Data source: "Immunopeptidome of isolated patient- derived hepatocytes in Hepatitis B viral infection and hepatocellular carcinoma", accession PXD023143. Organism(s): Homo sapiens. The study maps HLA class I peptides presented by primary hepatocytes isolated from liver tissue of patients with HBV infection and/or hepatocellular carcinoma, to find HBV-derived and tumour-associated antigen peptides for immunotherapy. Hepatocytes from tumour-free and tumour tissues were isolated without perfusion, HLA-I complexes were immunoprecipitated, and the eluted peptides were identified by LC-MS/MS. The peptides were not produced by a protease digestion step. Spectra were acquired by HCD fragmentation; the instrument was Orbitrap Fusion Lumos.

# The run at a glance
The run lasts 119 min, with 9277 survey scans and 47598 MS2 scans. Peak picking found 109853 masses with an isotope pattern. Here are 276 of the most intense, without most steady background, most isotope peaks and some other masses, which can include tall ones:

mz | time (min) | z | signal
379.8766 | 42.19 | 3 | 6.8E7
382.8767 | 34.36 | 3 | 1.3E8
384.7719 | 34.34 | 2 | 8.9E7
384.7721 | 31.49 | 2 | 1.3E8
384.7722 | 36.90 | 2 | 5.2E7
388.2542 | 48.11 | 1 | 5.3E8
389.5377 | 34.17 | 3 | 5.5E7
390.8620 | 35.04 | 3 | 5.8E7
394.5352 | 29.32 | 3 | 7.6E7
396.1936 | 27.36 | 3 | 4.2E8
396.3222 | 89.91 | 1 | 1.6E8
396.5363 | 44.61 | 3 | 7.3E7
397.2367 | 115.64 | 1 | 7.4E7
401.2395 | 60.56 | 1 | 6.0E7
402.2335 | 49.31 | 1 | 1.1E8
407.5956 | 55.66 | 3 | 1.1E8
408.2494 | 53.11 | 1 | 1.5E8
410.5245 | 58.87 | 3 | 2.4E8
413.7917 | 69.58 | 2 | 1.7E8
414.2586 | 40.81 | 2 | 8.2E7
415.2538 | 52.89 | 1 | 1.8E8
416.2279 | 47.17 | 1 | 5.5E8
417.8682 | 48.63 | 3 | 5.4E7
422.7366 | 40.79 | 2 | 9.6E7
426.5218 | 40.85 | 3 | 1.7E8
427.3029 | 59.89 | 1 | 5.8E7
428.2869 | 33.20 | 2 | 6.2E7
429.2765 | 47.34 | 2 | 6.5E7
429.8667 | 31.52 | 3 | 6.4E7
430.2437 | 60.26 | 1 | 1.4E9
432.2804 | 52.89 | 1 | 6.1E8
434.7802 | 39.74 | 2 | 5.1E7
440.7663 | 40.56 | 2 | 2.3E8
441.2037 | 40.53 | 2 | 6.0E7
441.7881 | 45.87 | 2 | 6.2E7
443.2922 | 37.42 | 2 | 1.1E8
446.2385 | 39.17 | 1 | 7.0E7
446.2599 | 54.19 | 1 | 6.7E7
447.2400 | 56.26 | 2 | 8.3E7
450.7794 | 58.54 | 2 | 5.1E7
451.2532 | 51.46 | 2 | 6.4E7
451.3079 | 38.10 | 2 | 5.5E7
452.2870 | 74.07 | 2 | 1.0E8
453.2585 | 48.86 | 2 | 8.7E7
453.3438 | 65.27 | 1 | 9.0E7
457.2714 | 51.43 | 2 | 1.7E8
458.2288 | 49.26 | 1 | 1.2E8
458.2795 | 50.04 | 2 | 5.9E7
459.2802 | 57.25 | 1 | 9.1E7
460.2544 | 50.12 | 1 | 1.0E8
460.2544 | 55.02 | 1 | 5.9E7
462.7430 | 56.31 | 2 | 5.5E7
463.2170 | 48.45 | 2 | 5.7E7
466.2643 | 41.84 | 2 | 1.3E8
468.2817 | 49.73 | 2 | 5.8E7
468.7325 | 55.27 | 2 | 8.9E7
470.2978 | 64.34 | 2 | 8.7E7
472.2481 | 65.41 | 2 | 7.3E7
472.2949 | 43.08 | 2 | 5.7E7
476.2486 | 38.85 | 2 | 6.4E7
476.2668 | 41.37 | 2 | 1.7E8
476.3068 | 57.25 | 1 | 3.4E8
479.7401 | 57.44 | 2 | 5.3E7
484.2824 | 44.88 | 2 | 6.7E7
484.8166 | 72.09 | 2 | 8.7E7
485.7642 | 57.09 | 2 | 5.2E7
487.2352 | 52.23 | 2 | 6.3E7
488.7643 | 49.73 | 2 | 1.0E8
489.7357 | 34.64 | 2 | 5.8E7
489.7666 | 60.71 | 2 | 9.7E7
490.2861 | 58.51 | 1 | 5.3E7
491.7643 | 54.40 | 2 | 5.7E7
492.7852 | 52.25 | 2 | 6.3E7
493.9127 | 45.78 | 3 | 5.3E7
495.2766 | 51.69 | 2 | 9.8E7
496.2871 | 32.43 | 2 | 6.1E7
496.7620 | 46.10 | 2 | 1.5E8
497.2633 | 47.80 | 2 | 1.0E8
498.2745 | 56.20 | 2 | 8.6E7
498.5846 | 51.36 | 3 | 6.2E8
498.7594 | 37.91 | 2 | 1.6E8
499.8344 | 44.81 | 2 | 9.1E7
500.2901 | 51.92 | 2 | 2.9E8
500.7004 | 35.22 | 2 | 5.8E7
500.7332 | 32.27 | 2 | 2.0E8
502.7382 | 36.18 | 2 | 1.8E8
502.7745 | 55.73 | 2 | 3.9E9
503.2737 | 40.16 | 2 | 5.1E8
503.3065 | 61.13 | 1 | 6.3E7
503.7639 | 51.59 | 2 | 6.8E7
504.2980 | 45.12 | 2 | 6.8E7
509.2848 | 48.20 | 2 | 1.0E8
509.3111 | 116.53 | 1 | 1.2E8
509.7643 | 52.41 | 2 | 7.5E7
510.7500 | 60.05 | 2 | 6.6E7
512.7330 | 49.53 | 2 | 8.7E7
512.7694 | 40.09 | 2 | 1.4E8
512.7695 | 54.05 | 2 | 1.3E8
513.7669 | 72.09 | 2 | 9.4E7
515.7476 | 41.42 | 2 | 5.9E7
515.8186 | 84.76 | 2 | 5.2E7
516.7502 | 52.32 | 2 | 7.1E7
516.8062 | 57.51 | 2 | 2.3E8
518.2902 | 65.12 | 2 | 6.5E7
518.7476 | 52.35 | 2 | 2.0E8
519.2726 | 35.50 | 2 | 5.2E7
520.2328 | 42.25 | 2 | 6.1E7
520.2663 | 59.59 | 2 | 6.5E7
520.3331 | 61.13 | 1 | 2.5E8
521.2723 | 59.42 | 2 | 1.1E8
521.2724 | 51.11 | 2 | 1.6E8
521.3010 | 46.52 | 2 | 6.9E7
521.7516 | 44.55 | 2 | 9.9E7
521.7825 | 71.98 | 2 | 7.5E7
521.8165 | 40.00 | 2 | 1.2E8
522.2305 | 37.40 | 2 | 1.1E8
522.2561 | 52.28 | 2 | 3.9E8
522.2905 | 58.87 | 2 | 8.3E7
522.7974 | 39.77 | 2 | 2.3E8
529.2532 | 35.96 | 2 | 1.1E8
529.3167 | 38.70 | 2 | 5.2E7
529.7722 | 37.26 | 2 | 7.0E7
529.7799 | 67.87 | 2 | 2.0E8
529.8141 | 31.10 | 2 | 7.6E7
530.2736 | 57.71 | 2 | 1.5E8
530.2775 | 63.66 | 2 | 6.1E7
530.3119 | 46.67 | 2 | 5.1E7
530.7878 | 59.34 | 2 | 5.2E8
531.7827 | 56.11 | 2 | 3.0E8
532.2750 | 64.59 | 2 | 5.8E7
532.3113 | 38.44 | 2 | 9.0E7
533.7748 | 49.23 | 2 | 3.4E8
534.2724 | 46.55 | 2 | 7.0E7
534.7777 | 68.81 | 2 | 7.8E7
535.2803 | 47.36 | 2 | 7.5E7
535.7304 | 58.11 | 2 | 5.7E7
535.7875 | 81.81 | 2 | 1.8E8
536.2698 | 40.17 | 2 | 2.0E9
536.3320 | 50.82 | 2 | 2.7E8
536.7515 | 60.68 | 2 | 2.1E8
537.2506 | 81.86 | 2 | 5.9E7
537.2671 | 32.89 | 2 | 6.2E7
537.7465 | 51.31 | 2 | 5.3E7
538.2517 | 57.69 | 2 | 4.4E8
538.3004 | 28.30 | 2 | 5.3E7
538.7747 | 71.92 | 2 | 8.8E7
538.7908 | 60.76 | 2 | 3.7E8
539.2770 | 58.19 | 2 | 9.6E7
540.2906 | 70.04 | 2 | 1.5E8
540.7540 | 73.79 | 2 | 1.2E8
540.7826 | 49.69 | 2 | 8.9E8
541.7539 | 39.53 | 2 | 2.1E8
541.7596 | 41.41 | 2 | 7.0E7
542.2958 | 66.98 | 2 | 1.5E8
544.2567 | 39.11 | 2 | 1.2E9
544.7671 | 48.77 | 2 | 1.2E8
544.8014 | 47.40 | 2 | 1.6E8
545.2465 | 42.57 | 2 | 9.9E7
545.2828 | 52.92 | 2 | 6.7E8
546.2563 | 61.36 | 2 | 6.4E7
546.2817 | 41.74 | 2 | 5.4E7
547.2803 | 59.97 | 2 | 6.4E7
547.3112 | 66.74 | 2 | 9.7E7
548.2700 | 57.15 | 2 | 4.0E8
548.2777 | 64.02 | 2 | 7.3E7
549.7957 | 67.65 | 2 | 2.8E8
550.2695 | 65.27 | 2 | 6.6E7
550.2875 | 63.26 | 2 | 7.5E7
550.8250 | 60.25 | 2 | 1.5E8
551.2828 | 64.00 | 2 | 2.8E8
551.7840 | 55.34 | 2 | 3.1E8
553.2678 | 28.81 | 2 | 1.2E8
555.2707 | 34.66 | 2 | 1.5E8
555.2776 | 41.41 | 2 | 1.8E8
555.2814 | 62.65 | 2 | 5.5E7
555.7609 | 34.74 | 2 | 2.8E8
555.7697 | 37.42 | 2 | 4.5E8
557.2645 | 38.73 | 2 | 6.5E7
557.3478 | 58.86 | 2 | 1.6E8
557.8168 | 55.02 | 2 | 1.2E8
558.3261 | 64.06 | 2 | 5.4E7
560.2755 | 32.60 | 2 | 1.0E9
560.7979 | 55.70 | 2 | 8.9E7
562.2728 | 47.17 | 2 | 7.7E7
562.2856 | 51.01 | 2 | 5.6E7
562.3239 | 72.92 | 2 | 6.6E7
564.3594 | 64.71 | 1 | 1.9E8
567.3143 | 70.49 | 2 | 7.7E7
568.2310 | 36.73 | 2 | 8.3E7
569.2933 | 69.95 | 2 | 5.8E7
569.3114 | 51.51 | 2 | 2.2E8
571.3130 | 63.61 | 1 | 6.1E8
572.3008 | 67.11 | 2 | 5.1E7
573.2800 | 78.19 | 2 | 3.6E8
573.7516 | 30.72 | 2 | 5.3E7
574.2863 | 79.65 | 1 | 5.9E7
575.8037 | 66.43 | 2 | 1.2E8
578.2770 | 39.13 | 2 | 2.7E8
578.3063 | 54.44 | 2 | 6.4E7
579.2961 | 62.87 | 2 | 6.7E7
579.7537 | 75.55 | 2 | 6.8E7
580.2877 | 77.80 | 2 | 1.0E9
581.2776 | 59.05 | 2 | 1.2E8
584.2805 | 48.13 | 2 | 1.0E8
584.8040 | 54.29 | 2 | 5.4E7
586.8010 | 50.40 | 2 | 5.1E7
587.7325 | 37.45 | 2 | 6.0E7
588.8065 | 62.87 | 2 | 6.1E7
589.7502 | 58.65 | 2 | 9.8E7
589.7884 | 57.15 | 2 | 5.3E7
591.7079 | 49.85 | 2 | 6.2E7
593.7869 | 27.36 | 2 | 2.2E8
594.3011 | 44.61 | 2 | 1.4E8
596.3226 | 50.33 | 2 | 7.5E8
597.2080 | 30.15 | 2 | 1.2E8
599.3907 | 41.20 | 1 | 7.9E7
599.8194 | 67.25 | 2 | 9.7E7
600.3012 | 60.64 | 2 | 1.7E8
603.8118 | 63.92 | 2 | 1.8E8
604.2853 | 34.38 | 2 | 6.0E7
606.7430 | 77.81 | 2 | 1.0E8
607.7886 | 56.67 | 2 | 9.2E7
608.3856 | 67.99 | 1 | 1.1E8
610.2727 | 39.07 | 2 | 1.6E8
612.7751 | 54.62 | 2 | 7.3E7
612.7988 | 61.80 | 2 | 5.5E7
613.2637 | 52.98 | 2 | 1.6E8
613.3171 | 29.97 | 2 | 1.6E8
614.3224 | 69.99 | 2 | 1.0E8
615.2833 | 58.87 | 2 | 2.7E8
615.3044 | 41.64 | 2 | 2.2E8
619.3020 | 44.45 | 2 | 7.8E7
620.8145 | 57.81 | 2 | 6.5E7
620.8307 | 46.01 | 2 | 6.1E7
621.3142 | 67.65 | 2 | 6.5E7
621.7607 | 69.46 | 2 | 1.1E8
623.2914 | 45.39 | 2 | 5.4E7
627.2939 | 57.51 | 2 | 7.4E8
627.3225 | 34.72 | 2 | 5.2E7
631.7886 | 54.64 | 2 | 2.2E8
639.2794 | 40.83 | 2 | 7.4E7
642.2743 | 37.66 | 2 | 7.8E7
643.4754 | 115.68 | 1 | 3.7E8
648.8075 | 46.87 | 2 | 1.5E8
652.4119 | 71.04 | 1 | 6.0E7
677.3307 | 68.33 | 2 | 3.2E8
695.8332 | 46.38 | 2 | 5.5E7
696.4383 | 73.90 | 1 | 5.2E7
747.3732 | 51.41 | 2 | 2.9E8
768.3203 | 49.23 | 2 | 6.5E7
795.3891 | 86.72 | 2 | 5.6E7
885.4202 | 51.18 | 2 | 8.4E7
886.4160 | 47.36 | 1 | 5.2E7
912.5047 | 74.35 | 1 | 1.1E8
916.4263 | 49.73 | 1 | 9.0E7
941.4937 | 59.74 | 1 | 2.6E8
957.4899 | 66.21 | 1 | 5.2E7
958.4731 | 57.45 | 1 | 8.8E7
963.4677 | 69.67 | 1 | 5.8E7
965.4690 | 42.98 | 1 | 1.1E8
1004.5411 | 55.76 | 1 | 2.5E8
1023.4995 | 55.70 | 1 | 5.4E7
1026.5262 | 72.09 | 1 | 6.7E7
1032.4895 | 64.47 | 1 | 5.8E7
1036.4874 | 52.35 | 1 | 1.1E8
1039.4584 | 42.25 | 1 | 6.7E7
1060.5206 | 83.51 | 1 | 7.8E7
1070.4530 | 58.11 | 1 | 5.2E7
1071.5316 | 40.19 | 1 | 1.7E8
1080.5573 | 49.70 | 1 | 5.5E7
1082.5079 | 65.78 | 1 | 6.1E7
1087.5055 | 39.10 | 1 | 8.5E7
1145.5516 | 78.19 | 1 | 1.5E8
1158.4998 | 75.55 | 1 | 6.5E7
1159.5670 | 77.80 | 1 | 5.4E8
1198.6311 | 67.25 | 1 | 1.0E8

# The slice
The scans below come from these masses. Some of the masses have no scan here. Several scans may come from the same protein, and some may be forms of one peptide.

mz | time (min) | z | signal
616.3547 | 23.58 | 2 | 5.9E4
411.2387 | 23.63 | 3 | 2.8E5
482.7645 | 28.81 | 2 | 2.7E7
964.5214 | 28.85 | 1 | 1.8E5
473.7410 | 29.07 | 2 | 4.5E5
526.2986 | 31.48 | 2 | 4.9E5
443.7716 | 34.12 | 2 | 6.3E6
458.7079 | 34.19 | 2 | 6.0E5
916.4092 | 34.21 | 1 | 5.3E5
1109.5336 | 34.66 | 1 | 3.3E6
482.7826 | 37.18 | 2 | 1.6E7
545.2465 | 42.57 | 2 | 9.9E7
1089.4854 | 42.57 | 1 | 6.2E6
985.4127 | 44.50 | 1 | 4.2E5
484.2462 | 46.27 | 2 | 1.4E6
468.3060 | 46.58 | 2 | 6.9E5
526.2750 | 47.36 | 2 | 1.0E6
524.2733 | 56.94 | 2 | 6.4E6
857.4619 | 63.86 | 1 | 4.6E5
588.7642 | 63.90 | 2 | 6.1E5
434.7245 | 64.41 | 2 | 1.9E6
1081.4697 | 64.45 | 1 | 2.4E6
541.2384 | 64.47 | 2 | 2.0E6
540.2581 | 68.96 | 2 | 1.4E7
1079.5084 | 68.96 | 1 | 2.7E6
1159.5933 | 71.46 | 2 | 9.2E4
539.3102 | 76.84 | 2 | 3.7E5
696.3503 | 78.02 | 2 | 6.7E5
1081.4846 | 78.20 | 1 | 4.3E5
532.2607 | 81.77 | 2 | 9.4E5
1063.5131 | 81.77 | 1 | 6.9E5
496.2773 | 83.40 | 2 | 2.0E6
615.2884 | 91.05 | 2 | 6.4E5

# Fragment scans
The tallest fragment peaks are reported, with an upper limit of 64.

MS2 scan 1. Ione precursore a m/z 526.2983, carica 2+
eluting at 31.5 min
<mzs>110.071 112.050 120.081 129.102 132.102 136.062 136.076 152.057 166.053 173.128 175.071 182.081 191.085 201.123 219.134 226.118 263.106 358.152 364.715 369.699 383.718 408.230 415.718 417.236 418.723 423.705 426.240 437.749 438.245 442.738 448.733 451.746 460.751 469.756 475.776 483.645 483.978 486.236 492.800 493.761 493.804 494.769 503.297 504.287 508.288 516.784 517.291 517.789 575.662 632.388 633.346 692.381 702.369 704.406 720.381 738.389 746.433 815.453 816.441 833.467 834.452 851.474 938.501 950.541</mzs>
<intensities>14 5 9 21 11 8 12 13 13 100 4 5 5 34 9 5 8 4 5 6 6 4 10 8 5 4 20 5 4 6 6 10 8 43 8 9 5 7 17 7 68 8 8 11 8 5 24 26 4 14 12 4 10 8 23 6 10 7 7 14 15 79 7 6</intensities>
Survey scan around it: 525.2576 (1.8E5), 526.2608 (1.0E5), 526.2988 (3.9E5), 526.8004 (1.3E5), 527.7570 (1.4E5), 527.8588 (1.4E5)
Proposed peptide: TVFRKNSSL
P(correct): 99%
Ion assignments:
173.128: a2
851.474: y7
201.123: b2
517.789: parent-NH3++
517.291: parent-H2O++
426.240: y7++
834.452: y7-NH3
833.467: b7
632.388: b5
132.102: y1
746.433: b6
451.746: b8-H2O++
120.081: imm(F)
219.134: y2
704.406: y6
475.776: y8++
460.751: b8++
417.236: b7++
816.441: b7-NH3
815.453: b7-H2O
950.541: y8
364.715: b6-H2O++
408.230: b7-H2O++
175.071: internal-SS

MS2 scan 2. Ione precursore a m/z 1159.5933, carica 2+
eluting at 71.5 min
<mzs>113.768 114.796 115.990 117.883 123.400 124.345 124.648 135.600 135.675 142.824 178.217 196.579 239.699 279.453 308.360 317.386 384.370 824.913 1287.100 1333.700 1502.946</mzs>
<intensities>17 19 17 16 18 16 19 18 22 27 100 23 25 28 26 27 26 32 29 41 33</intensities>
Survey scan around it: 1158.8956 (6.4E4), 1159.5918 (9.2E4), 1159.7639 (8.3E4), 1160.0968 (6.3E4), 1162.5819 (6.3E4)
Proposed peptide: no peptide assigned

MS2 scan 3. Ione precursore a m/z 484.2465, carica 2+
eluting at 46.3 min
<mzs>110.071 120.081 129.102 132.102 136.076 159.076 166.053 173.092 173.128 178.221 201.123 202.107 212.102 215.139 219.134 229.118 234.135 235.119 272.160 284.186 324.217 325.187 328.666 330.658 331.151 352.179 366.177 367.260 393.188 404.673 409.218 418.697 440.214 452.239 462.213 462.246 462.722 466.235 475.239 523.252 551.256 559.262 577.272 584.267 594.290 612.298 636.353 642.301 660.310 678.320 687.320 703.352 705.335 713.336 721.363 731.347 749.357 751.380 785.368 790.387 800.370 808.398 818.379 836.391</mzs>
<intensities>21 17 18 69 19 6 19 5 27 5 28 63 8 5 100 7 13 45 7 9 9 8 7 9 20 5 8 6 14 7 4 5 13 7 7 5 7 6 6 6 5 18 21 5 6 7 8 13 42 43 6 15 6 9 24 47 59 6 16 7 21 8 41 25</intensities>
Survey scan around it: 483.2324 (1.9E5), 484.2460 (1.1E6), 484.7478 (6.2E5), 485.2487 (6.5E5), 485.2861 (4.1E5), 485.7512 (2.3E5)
Proposed peptide: HPNIDTASL
P(correct): 99%
Ion assignments:
219.134: y2
132.102: y1
749.357: b7
731.347: b7-H2O
235.119: b2
678.320: b6
660.310: b6-H2O
818.379: b8-H2O
201.123: y2-H2O
836.391: b8
721.363: a7
110.071: imm(H)
577.272: b5
331.151: b3-H2O
559.262: b5-H2O
440.214: internal-PNID
330.658: b6-H2O++
212.102: internal-PN
366.177: b7-H2O++
325.187: internal-PNI
808.398: a8
612.298: internal-PNIDTA
272.160: y3-H2O
229.118: internal-ID
475.239: parent-H2O++
159.076: internal-AS
462.246: b4
418.697: b8++
173.092: internal-TA

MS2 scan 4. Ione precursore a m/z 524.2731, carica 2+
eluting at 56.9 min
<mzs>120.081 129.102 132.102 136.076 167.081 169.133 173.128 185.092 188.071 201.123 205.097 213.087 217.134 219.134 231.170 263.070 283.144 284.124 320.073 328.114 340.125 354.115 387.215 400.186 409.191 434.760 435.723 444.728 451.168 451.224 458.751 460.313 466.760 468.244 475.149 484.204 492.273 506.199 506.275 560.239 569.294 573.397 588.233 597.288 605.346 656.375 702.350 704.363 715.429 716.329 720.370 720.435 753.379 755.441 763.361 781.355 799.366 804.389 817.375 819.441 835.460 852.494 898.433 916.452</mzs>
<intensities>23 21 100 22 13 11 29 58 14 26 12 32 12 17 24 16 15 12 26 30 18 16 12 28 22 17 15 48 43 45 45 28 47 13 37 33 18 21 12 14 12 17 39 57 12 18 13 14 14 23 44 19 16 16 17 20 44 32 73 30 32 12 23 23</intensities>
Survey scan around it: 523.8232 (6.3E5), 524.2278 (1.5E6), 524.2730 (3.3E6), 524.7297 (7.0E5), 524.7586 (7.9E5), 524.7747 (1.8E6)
Proposed peptide: DPDM(ox)IKTVL
P(correct): 99%
Ion assignments:
132.102: y1
817.375: b7
185.092: a2
466.760: y8++
799.366: b7-H2O
588.233: b5
475.149: b4
213.087: b2
835.460: y7
328.114: b3
173.128: internal-TV-CO
400.186: b7-H2O++
460.313: y4
201.123: internal-TV
231.170: y2
716.329: b6
898.433: b8-H2O
916.452: b8
409.191: b7++
720.435: y6
492.273: parent-CH4SO++
573.397: y5
434.760: y8-CH4SO++
753.379: b7-CH4SO
263.070: internal-DM(ox)
560.239: a5
702.350: internal-PDM(ox)IKT

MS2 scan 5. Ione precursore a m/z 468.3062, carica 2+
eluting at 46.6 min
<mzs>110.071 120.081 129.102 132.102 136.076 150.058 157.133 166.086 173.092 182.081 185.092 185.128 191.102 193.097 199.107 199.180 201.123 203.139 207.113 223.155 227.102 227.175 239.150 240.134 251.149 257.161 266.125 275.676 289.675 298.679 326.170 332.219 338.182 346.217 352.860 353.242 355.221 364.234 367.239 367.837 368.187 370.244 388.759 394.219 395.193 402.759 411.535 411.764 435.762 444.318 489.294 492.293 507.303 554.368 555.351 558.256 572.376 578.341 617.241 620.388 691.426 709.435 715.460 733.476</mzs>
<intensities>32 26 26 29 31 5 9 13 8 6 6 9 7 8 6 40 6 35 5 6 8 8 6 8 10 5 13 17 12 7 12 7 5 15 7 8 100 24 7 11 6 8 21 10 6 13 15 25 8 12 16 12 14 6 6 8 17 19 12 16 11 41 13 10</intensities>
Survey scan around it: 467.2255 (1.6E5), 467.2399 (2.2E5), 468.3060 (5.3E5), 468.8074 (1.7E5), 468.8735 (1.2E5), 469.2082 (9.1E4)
Proposed peptide: LLHQKIAL
P(correct): 99%
Ion assignments:
355.221: y6++
709.435: y6
199.180: a2
203.139: y2
110.071: imm(H)
132.102: y1
411.764: y7++
364.234: b3
572.376: y5
620.388: b5
507.303: internal-LHQK
266.125: internal-HQ
402.759: b7++
715.460: b6-H2O
492.293: b4
444.318: y4
251.149: internal-LH
733.476: b6
394.219: internal-HQK
185.128: y2-H2O
227.175: b2
370.244: internal-QKI
367.239: b6++
555.351: y5-NH3
223.155: internal-LH-CO
257.161: internal-QK

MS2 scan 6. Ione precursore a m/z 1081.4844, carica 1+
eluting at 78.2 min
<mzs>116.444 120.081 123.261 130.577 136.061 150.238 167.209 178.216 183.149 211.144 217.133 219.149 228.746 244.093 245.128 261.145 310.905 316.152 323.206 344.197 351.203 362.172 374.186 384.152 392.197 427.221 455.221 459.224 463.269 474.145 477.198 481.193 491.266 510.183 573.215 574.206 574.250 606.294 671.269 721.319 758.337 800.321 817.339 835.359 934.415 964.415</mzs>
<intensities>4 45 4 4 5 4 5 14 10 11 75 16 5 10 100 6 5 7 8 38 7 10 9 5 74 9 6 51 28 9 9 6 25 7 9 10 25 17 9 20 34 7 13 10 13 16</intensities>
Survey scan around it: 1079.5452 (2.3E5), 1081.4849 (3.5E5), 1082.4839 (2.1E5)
Proposed peptide: FPFVDDNEV
P(correct): 99%
Ion assignments:
245.128: b2
217.133: a2
392.197: b3
459.224: internal-PFVD
120.081: imm(F)
344.197: internal-PFV
463.269: a4
491.266: b4
574.250: internal-PFVDD
721.319: b6
606.294: b5
934.415: y8
835.359: b7
244.093: internal-NE
362.172: internal-FVD
573.215: y5-H2O
477.198: internal-FVDD
474.145: internal-DDNE

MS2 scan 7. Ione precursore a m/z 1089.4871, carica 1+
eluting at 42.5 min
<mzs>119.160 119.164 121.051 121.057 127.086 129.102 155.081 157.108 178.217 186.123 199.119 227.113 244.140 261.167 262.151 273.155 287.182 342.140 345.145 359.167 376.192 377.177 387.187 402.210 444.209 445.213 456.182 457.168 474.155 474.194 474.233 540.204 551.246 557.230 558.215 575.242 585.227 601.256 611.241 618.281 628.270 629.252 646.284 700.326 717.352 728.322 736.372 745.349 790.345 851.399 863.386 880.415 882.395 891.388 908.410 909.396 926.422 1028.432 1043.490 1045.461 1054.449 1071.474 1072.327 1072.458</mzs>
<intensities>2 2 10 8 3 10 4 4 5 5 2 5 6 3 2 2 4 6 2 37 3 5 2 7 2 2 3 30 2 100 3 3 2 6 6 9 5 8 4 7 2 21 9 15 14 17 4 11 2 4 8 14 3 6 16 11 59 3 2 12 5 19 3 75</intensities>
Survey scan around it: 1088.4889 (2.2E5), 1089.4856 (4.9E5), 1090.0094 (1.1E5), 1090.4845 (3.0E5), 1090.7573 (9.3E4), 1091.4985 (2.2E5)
Proposed peptide: RSDDTAVYY
P(correct): 99%
Ion assignments:
474.194: b4
1072.458: parent-NH3
359.167: b3
457.168: b4-NH3
629.252: b6-NH3
1071.474: parent-H2O
728.322: b7-NH3
908.410: b8
717.352: a7
880.415: a8
745.349: b7
575.242: b5
646.284: b6
618.281: a6
557.230: b5-H2O
244.140: b2
891.388: b8-NH3
558.215: b5-NH3
456.182: b4-H2O
387.187: internal-DTAV
345.145: y2
628.270: b6-H2O
444.209: y3

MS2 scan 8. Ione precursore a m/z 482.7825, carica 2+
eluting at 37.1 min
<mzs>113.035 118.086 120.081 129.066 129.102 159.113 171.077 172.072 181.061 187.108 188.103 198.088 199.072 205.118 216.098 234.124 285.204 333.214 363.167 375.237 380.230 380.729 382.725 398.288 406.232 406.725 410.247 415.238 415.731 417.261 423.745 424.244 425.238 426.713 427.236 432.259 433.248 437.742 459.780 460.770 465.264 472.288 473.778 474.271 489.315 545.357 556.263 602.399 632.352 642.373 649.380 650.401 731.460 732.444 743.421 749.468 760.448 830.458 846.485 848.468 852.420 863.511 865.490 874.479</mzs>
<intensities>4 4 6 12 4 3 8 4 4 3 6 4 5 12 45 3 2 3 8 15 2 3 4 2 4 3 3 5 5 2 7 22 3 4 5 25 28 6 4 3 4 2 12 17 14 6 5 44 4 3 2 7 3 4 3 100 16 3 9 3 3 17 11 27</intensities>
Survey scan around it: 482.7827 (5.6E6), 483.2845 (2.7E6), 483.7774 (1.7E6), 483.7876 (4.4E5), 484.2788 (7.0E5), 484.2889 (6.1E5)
Proposed peptide: TNFLRKSV
P(correct): 99%
Ion assignments:
749.468: y6
216.098: b2
602.399: y5
432.259: y7++
424.244: b7++
863.511: y7
474.271: parent-NH3++
760.448: b6
375.237: y6++
489.315: y4
205.118: y2
473.778: parent-H2O++
846.485: y7-NH3
363.167: b3
423.745: y7-NH3++
120.081: imm(F)
188.103: a2
545.357: internal-FLRK
415.238: b7-H2O++
199.072: b2-NH3
415.731: b7-NH3++
732.444: y6-NH3
198.088: b2-H2O
118.086: y1
632.352: b5
743.421: b6-NH3
187.108: y2-H2O
333.214: y3
731.460: y6-H2O
380.729: b6++
830.458: b7-NH3
285.204: internal-RK
472.288: y4-NH3
417.261: internal-FLR
398.288: internal-LRK

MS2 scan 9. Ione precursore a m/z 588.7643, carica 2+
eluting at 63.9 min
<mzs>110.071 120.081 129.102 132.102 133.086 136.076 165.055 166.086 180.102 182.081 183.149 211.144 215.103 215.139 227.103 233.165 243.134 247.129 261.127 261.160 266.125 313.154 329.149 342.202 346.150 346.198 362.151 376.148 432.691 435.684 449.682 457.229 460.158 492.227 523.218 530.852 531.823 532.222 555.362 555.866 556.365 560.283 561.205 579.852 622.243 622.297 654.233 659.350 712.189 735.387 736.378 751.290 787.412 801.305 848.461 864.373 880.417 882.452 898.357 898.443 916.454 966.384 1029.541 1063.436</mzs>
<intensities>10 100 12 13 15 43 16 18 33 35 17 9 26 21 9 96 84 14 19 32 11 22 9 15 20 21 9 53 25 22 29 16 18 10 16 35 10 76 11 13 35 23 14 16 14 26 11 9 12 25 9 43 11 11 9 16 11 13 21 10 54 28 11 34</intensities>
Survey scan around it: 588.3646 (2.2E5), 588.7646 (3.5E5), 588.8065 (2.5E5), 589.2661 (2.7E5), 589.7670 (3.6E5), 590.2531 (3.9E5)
Proposed peptide: LPEEEHEFF
P(correct): 98%
Ion assignments:
120.081: imm(F)
532.222: y8++
751.290: internal-PEEEHE
1063.436: y8
966.384: y7
432.691: b7++
313.154: y2
166.086: y1
183.149: a2
523.218: y8-H2O++
864.373: b7
622.243: internal-PEEEH
110.071: imm(H)
211.144: b2

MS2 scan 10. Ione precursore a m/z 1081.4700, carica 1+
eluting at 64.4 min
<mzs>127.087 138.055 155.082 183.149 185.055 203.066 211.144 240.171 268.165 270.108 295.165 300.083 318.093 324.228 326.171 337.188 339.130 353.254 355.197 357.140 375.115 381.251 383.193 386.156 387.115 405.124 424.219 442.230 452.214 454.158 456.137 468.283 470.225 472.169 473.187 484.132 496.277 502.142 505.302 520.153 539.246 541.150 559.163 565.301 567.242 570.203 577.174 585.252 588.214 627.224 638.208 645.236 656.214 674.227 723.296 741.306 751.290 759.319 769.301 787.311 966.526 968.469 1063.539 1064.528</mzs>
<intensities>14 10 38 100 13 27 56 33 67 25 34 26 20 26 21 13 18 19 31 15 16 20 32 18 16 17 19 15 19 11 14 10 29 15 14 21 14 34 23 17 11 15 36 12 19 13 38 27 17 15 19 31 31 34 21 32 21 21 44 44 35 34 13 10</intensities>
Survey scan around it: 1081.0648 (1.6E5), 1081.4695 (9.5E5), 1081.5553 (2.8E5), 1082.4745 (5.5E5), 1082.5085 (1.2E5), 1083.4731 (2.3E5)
Proposed peptide: DSDSDGPILY
P(correct): 99%
Ion assignments:
268.165: internal-GPI
787.311: b8
769.301: b8-H2O
577.174: b6
559.163: b6-H2O
502.142: b5-H2O
295.165: y2
674.227: b7
383.193: internal-DGPI
656.214: b7-H2O
203.066: b2
324.228: internal-PIL
270.108: internal-DGP
505.302: y4
759.319: a8
318.093: b3
381.251: internal-GPIL
520.153: b5
405.124: b4
375.115: internal-DSDG
357.140: internal-SDGP

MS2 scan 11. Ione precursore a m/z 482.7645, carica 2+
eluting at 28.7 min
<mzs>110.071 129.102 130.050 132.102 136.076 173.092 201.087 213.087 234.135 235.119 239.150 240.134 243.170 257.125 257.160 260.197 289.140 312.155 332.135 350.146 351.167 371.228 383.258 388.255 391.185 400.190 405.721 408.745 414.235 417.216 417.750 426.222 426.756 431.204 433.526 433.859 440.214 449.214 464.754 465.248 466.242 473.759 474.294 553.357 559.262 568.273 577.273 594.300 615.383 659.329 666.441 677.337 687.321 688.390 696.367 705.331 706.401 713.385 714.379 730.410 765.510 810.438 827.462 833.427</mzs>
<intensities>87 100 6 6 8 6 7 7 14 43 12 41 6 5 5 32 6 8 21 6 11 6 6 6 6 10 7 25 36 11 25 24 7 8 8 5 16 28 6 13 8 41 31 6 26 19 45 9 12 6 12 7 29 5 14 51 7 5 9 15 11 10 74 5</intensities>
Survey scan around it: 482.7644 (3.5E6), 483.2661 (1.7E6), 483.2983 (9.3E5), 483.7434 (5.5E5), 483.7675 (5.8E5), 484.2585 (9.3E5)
Proposed peptide: HPDVQQKL
P(correct): 99%
Ion assignments:
110.071: imm(H)
827.462: y7
705.331: b6
577.273: b5
235.119: b2
473.759: parent-H2O++
414.235: y7++
260.197: y2
687.321: b6-H2O
449.214: b4
559.262: b5-H2O
332.135: b3-H2O
568.273: internal-PDVQQ
440.214: internal-PDVQ
730.410: y6
696.367: internal-PDVQQK
615.383: y5
417.216: b7++
810.438: y7-NH3
312.155: internal-PDV
431.204: b4-H2O
677.337: a6
213.087: internal-PD
405.721: y7-NH3++
243.170: y2-NH3
350.146: b3
388.255: y3
132.102: y1
289.140: b5++
371.228: y3-NH3
713.385: y6-NH3
257.125: internal-QQ
833.427: b7
257.160: internal-QK

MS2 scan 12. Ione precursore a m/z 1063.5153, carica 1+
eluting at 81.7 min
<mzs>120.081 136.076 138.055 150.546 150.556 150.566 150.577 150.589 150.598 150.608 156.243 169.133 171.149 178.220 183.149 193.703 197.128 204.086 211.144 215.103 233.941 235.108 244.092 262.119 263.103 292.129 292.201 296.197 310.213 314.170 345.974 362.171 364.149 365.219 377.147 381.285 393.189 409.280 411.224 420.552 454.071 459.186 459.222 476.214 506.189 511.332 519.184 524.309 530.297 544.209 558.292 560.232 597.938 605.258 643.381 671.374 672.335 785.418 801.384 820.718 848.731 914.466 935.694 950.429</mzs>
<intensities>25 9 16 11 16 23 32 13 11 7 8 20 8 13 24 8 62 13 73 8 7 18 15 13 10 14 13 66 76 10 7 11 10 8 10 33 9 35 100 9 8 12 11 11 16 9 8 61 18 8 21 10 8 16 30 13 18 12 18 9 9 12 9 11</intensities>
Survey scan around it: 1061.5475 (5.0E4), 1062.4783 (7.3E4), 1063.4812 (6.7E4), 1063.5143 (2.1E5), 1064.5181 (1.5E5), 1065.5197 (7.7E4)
Proposed peptide: LPVVDFNEM
P(correct): 99%
Ion assignments:
411.224: internal-PVVD
310.213: b3
211.144: b2
296.197: internal-PVV
524.309: b5
409.280: b4
381.285: a4
643.381: a6
120.081: imm(F)
183.149: a2
558.292: internal-PVVDF
672.335: internal-PVVDFN
506.189: internal-DFNE
671.374: b6
785.418: b7
914.466: b8
362.171: internal-VDF
950.429: y8
476.214: internal-VDFN
377.147: internal-DFN
314.170: internal-VVD

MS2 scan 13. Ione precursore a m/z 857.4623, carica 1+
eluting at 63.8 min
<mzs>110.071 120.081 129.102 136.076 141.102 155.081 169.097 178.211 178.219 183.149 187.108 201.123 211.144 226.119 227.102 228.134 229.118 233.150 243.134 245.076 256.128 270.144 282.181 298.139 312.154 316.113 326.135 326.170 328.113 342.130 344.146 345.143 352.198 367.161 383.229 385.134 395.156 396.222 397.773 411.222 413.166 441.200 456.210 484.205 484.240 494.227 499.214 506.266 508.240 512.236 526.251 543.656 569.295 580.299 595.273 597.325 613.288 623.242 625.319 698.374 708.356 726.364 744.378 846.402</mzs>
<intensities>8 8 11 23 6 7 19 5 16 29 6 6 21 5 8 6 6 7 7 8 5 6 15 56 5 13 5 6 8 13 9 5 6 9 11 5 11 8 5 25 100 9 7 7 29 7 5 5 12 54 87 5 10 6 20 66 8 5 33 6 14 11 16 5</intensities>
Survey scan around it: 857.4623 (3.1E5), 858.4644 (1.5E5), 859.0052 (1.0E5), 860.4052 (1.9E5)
Proposed peptide: LPAEDVTL
P(correct): 90%
Ion assignments:
413.166: internal-PAED
526.251: b5
597.325: a6
298.139: internal-PAE
512.236: internal-PAEDV
625.319: b6
183.149: a2
411.222: b4
211.144: b2
744.378: y7
282.181: b3
708.356: b7-H2O
316.113: internal-AED
508.240: b5-H2O
726.364: b7
383.229: a4
344.146: internal-EDV
233.150: y2
698.374: a7
326.135: internal-EDV-H2O

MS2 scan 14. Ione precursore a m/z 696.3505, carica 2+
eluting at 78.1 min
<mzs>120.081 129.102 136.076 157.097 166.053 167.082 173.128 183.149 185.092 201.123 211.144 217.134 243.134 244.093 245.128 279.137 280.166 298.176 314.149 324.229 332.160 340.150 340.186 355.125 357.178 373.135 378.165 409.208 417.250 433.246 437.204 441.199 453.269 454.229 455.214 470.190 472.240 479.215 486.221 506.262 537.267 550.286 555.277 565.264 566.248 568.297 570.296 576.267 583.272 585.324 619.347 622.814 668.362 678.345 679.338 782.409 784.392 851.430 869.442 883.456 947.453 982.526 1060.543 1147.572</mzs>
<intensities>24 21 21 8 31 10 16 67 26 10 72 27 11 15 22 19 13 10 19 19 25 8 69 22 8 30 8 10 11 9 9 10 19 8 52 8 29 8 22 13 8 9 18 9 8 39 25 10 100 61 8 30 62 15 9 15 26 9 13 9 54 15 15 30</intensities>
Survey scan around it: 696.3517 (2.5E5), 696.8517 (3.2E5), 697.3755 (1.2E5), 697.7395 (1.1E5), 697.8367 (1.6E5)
Proposed peptide: FPSIYDVKYLM(ox)
P(correct): 99%
Ion assignments:
947.453: y7
166.053: y1
1147.572: y9
622.814: y10++
217.134: a2
784.392: y6
570.296: y4
332.160: b3
120.081: imm(F)
245.128: b2
136.076: imm(Y)
279.137: y2
314.149: b3-H2O
1060.543: y8
280.166: internal-PSI-H2O
506.262: internal-YDVK
298.176: internal-PSI
576.267: internal-PSIYD
883.456: y7-CH4SO
479.215: internal-SIYD
378.165: internal-YDV

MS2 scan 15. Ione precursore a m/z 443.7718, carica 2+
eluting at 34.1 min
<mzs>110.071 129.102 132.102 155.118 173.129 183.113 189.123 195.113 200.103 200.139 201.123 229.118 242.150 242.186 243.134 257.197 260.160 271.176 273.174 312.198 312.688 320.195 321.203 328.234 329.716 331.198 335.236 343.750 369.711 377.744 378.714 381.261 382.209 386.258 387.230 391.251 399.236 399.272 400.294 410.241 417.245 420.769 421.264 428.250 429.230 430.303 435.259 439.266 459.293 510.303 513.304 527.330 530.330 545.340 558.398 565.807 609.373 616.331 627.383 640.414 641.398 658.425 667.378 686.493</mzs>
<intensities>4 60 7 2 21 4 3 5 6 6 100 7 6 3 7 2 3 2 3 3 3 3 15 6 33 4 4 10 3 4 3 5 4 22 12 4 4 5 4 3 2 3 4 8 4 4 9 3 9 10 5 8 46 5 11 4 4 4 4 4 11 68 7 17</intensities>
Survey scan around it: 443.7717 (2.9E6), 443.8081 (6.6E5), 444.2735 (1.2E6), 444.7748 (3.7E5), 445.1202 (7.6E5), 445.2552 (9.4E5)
Proposed peptide: DIKAKAQL
P(correct): 99%
Ion assignments:
201.123: a2
658.425: y6
530.330: y5
329.716: y6++
386.258: y7++
321.203: y6-NH3++
641.398: y6-NH3
459.293: y4
435.259: parent-NH3++
428.250: b4
229.118: b2
132.102: y1
243.134: y2-NH3
200.103: internal-AQ
242.150: y2-H2O
328.234: internal-KAK
200.139: internal-KA
513.304: y5-NH3
399.272: internal-KAKA
331.198: y3
627.383: b6
609.373: b6-H2O
399.236: internal-AKAQ
377.744: y7-NH3++
260.160: y2
242.186: internal-IK
410.241: b4-H2O
369.711: b7-NH3++
271.176: internal-AKA

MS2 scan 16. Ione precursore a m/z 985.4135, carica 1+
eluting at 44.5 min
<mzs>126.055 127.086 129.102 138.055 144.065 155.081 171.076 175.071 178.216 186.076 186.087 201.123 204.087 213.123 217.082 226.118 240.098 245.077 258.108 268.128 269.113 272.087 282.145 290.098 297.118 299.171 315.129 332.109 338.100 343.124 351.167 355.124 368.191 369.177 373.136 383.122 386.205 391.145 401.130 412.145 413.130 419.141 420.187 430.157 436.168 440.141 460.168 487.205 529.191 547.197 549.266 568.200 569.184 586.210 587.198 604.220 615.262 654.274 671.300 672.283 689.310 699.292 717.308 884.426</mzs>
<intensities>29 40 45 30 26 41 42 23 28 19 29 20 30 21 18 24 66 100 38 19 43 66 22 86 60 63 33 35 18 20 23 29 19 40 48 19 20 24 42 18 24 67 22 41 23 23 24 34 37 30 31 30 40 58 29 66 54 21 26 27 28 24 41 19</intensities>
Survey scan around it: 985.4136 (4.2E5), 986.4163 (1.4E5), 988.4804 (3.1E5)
Proposed peptide: SSDEQGLSY
P(correct): 99%
Ion assignments:
290.098: b3
419.141: b4
604.220: b6
299.171: internal-QGL
297.118: internal-EQG-H2O
586.210: b6-H2O
373.136: internal-DEQ
269.113: y2
401.130: b4-H2O
717.308: b7
430.157: internal-DEQG
529.191: b5-H2O
332.109: internal-SDE
315.129: internal-EQG
549.266: y5-H2O
547.197: b5
355.124: internal-DEQ-H2O
587.198: b6-NH3
689.310: a7
391.145: a4
699.292: b7-H2O
460.168: internal-SDEQ
175.071: b2
386.205: internal-QGLS

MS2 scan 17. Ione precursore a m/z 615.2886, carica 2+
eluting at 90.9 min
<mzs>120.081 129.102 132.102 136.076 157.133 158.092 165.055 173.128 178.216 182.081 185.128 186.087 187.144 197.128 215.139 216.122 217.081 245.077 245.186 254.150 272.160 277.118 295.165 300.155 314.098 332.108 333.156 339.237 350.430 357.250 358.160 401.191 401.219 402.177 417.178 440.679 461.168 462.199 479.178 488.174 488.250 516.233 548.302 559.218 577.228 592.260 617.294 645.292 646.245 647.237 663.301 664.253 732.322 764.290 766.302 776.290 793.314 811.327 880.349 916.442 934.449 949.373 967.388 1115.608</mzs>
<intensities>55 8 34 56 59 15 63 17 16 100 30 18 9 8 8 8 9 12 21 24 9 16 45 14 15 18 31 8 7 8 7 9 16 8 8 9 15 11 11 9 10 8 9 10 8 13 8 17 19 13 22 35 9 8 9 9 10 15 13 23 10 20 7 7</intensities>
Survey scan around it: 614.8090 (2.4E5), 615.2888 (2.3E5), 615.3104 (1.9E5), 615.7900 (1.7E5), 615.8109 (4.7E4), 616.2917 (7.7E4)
Proposed peptide: NAFEDSFSSIL
P(correct): 99%
Ion assignments:
120.081: imm(F)
664.253: b6
132.102: y1
333.156: b3
245.186: y2
646.245: b6-H2O
186.087: b2
332.108: internal-EDS
158.092: a2
811.327: b7
314.098: internal-EDS-H2O
880.349: b8-H2O
647.237: b6-NH3
462.199: b4
479.178: internal-FEDS
559.218: b5-H2O
793.314: b7-H2O
548.302: y5-H2O
577.228: b5
967.388: b9-H2O

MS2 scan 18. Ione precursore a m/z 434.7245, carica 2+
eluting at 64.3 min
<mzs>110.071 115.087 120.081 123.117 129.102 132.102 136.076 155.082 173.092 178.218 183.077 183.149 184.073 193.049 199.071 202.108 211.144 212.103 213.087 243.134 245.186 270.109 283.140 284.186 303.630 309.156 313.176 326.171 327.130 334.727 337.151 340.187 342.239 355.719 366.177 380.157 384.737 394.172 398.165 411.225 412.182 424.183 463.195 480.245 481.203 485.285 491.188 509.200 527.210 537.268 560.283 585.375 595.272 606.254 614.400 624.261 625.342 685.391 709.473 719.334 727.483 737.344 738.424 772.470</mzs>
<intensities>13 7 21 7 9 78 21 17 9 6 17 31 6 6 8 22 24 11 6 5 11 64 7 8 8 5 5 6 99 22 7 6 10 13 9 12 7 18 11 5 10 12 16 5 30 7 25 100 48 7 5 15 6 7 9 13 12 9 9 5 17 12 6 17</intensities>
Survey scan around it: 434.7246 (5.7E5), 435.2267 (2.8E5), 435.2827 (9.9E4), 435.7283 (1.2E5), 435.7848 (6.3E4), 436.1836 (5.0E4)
Proposed peptide: EAGPGDPLL
P(correct): 65%
Also possible: PAQDDPIL, 20%; something unlisted, 15%
The evidence is split between these peptides.
Ion assignments under the best match:
509.200: b6-H2O
327.130: internal-GPGD
132.102: y1
270.109: internal-PGD
527.210: b6
394.172: b5-H2O
183.077: b2-H2O
624.261: b7
737.344: b8
245.186: y2
212.103: internal-GPG
412.182: b5
342.239: y3
173.092: a2
606.254: b7-H2O
337.151: b4-H2O
283.140: internal-AGPG
326.171: internal-DPL
480.245: internal-PGDPL
719.334: b8-H2O

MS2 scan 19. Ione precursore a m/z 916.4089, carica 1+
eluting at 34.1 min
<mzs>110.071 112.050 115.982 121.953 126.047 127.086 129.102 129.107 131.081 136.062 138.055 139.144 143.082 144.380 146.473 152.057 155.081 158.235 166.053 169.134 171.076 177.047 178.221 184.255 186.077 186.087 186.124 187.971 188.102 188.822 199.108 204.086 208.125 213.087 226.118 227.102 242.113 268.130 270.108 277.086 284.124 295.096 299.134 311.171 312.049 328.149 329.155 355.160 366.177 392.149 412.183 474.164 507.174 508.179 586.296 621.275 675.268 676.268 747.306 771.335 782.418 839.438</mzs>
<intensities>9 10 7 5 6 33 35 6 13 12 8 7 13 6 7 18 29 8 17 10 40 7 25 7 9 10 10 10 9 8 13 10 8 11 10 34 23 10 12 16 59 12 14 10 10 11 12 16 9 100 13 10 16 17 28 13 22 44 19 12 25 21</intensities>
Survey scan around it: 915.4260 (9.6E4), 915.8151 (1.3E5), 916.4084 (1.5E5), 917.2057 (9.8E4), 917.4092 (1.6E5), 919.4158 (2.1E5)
Proposed peptide: VAAPADPEM(ox)
P(correct): 90%
Ion assignments:
392.149: y3
675.268: y6
166.053: y1
277.086: y2-H2O
507.174: y4
295.096: y2
328.149: y3-CH4SO

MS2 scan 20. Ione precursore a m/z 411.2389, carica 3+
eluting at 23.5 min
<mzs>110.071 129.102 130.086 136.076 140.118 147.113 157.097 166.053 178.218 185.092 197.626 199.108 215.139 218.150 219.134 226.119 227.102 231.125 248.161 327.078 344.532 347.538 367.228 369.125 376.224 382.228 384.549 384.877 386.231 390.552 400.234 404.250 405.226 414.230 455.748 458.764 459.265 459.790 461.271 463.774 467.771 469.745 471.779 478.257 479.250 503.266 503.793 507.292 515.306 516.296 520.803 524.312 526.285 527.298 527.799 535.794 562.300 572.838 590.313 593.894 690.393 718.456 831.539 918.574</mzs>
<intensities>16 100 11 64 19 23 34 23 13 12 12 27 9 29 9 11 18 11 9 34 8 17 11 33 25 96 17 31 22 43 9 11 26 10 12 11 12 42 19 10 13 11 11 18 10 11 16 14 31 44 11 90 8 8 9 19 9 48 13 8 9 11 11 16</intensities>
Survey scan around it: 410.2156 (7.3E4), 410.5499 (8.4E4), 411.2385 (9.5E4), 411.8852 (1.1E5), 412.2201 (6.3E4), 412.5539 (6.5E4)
Proposed peptide: SPESLKRKSSL
P(correct): 99%
Ion assignments:
382.228: y10+++
524.312: y9++
572.838: y10++
459.790: y8++
157.097: a2
515.306: y9-H2O++
918.574: y8
507.292: b9++
459.265: internal-RKSS
185.092: b2
718.456: y6
831.539: y7
463.774: b8++
219.134: y2

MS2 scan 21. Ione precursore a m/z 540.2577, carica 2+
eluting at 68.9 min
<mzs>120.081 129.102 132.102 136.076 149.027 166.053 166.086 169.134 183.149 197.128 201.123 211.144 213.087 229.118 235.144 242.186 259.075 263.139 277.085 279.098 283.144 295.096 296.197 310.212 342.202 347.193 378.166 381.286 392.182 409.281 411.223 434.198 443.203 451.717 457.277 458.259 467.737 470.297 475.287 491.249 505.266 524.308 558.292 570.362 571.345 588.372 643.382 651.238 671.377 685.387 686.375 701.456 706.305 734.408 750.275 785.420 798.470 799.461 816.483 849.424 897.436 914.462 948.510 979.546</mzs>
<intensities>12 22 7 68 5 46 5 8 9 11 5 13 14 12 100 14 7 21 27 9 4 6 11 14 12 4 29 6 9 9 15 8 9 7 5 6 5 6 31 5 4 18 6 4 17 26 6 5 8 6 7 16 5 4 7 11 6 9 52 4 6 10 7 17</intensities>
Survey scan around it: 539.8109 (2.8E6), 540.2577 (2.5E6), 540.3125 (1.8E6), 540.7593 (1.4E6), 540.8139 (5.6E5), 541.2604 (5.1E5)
Compared with scan 12, the neutral mass is about 15.99 Da heavier. The peaks in common include scan 12's b2, b3, b4, b5, b6, b7 and b8.
Proposed peptide: LPVVDFNEM(ox)
P(correct): 99%
Ion assignments:
166.053: y1
277.085: y2-H2O
524.308: b5
411.223: internal-PVVD
310.212: b3
211.144: b2
120.081: imm(F)
296.197: internal-PVV
785.420: b7
914.462: b8
183.149: a2
409.281: b4
671.377: b6
295.096: y2
558.292: internal-PVVDF
643.382: a6
897.436: b8-NH3
381.286: a4
706.305: y6-CH4SO
Likely also present: VYDLLKTNL [z=2] - y1 132.102, b2 263.139, y3 347.193, b3 378.166, y4 475.287, b4 491.249, y5 588.372, y6 701.456, y7 816.483, y8 979.546

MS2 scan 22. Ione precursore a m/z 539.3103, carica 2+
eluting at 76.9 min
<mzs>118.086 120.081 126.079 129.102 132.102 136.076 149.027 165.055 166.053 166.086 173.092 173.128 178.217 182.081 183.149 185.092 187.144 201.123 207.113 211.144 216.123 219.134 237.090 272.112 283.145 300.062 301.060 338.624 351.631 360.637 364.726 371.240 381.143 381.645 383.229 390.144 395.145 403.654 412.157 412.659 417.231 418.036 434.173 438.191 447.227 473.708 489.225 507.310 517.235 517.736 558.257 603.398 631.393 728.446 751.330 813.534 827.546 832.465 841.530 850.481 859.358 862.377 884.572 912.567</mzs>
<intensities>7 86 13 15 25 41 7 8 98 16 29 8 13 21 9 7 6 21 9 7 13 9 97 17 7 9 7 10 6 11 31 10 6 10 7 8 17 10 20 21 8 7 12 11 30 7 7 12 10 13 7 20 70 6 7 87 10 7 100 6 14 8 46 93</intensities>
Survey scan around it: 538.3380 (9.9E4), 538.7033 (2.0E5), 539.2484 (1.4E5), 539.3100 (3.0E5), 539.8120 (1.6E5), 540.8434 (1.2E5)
Proposed peptide: TLRLFPIAM(ox)
P(correct): 99%
Ion assignments:
841.530: b7
166.053: y1
237.090: y2
912.567: b8
813.534: a7
120.081: imm(F)
631.393: b5
884.572: a8
364.726: b6++
447.227: y4
173.092: y2-CH4SO
603.398: a5
507.310: parent-CH4SO++
371.240: b3
183.149: internal-PI-CO
211.144: internal-PI
383.229: y4-CH4SO
187.144: a2
728.446: b6

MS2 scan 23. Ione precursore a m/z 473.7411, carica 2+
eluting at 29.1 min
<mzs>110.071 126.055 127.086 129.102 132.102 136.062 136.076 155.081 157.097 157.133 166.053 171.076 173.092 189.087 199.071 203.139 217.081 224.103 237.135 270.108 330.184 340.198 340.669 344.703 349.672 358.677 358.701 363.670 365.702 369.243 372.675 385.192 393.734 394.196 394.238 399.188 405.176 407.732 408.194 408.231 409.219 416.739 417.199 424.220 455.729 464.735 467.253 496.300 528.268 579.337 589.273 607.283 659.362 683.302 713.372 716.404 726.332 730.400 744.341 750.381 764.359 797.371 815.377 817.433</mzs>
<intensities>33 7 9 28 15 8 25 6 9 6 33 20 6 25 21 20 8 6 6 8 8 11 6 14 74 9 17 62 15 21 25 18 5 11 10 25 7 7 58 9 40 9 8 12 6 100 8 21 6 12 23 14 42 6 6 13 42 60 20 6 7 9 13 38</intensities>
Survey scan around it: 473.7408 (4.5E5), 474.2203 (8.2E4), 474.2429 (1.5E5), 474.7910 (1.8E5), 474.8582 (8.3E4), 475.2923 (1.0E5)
Proposed peptide: ESAYRHAL
P(correct): 99%
Ion assignments:
464.735: parent-H2O++
363.670: b6-H2O++
730.400: y6
408.194: b7++
726.332: b6-H2O
659.362: y5
409.219: y7++
817.433: y7
110.071: imm(H)
372.675: b6++
136.076: imm(Y)
189.087: a2
399.188: b7-H2O++
589.273: b5-H2O
496.300: y4
199.071: b2-H2O
203.139: y2
744.341: b6
365.702: y6++
132.102: y1
607.283: b5
815.377: b7
340.198: y3
797.371: b7-H2O
217.081: b2
330.184: y5++
270.108: b3-H2O
528.268: internal-AYRH
713.372: y6-NH3

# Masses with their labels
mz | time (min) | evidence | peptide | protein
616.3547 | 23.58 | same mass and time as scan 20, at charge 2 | SPESLKRKSSL | ASXL2
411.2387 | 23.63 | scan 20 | SPESLKRKSSL | ASXL2
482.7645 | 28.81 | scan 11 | HPDVQQKL | CYP3A4 (or a close relative)
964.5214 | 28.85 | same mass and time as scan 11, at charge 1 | HPDVQQKL | CYP3A4 (or a close relative)
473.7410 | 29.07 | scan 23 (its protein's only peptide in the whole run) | ESAYRHAL | CRTAP (rests on one peptide)
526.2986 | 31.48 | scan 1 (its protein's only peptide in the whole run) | TVFRKNSSL | PIP5K1C (rests on one peptide)
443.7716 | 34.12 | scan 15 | DIKAKAQL | ASXL2
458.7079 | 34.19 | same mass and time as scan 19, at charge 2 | VAAPADPEM(ox) | -
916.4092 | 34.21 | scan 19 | VAAPADPEM(ox) | -
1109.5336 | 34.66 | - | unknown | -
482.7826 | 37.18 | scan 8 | TNFLRKSV | CYP3A4
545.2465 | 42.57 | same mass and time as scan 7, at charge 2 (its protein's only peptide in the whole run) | RSDDTAVYY | IGHV1-2 (or a close relative) (rests on one peptide)
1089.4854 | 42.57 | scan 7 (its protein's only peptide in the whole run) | RSDDTAVYY | IGHV1-2 (or a close relative) (rests on one peptide)
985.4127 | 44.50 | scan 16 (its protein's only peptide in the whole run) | SSDEQGLSY | IL1RAP (rests on one peptide)
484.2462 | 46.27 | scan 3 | HPNIDTASL | CDC37
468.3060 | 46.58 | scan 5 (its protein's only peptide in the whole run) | LLHQKIAL | ABHD15 (rests on one peptide)
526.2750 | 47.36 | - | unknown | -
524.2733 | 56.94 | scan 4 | DPDM(ox)IKTVL | CYP3A4 (or a close relative)
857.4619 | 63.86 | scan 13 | LPAEDVTL | SLC1A1
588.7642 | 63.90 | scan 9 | LPEEEHEFF | CNOT8
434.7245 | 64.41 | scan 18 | EAGPGDPLL (uncertain) | CDC37, if the peptide is right
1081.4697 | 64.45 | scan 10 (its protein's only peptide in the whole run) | DSDSDGPILY | PHACTR2 (rests on one peptide)
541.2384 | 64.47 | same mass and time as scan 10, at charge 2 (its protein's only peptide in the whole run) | DSDSDGPILY | PHACTR2 (rests on one peptide)
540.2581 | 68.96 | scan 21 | LPVVDFNEM(ox) | NFE2L2
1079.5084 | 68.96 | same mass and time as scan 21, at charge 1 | LPVVDFNEM(ox) | NFE2L2
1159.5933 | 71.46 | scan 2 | unknown | -
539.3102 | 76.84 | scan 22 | TLRLFPIAM(ox) | CYP3A4
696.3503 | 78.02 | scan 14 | FPSIYDVKYLM(ox) | CNOT8
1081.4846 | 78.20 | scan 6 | FPFVDDNEV | NFE2L2
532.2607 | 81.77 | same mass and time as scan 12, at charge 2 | LPVVDFNEM | NFE2L2
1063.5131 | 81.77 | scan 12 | LPVVDFNEM | NFE2L2
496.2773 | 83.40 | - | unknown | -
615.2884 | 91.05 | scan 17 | NAFEDSFSSIL | NFE2L2

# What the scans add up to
- Scans 4, 8, 11 and 22: 4 peptides of Cytochrome P450 3A4 (CYP3A4, P08684). These scans cover residues 86-94, 246-253, 324-331 and 363-371 of its 503 residues. 2 of the peptides could also come from a close relative.
- Scans 6, 12, 17 and 21: 3 peptides of Nuclear factor erythroid 2-related factor 2 (NFE2L2, Q16236). These scans cover residues 127-135, 248-258 and 476-484 of its 605 residues.
- Scans 9 and 14: 2 peptides of CCR4-NOT transcription complex subunit 8 (CNOT8, Q9UFF9). These scans cover residues 174-182 and 189-199 of its 292 residues.
- Scans 15 and 20: 2 peptides of Putative Polycomb group protein ASXL2 (ASXL2, Q76L83). These scans cover residues 562-572 and 659-666 of its 1435 residues.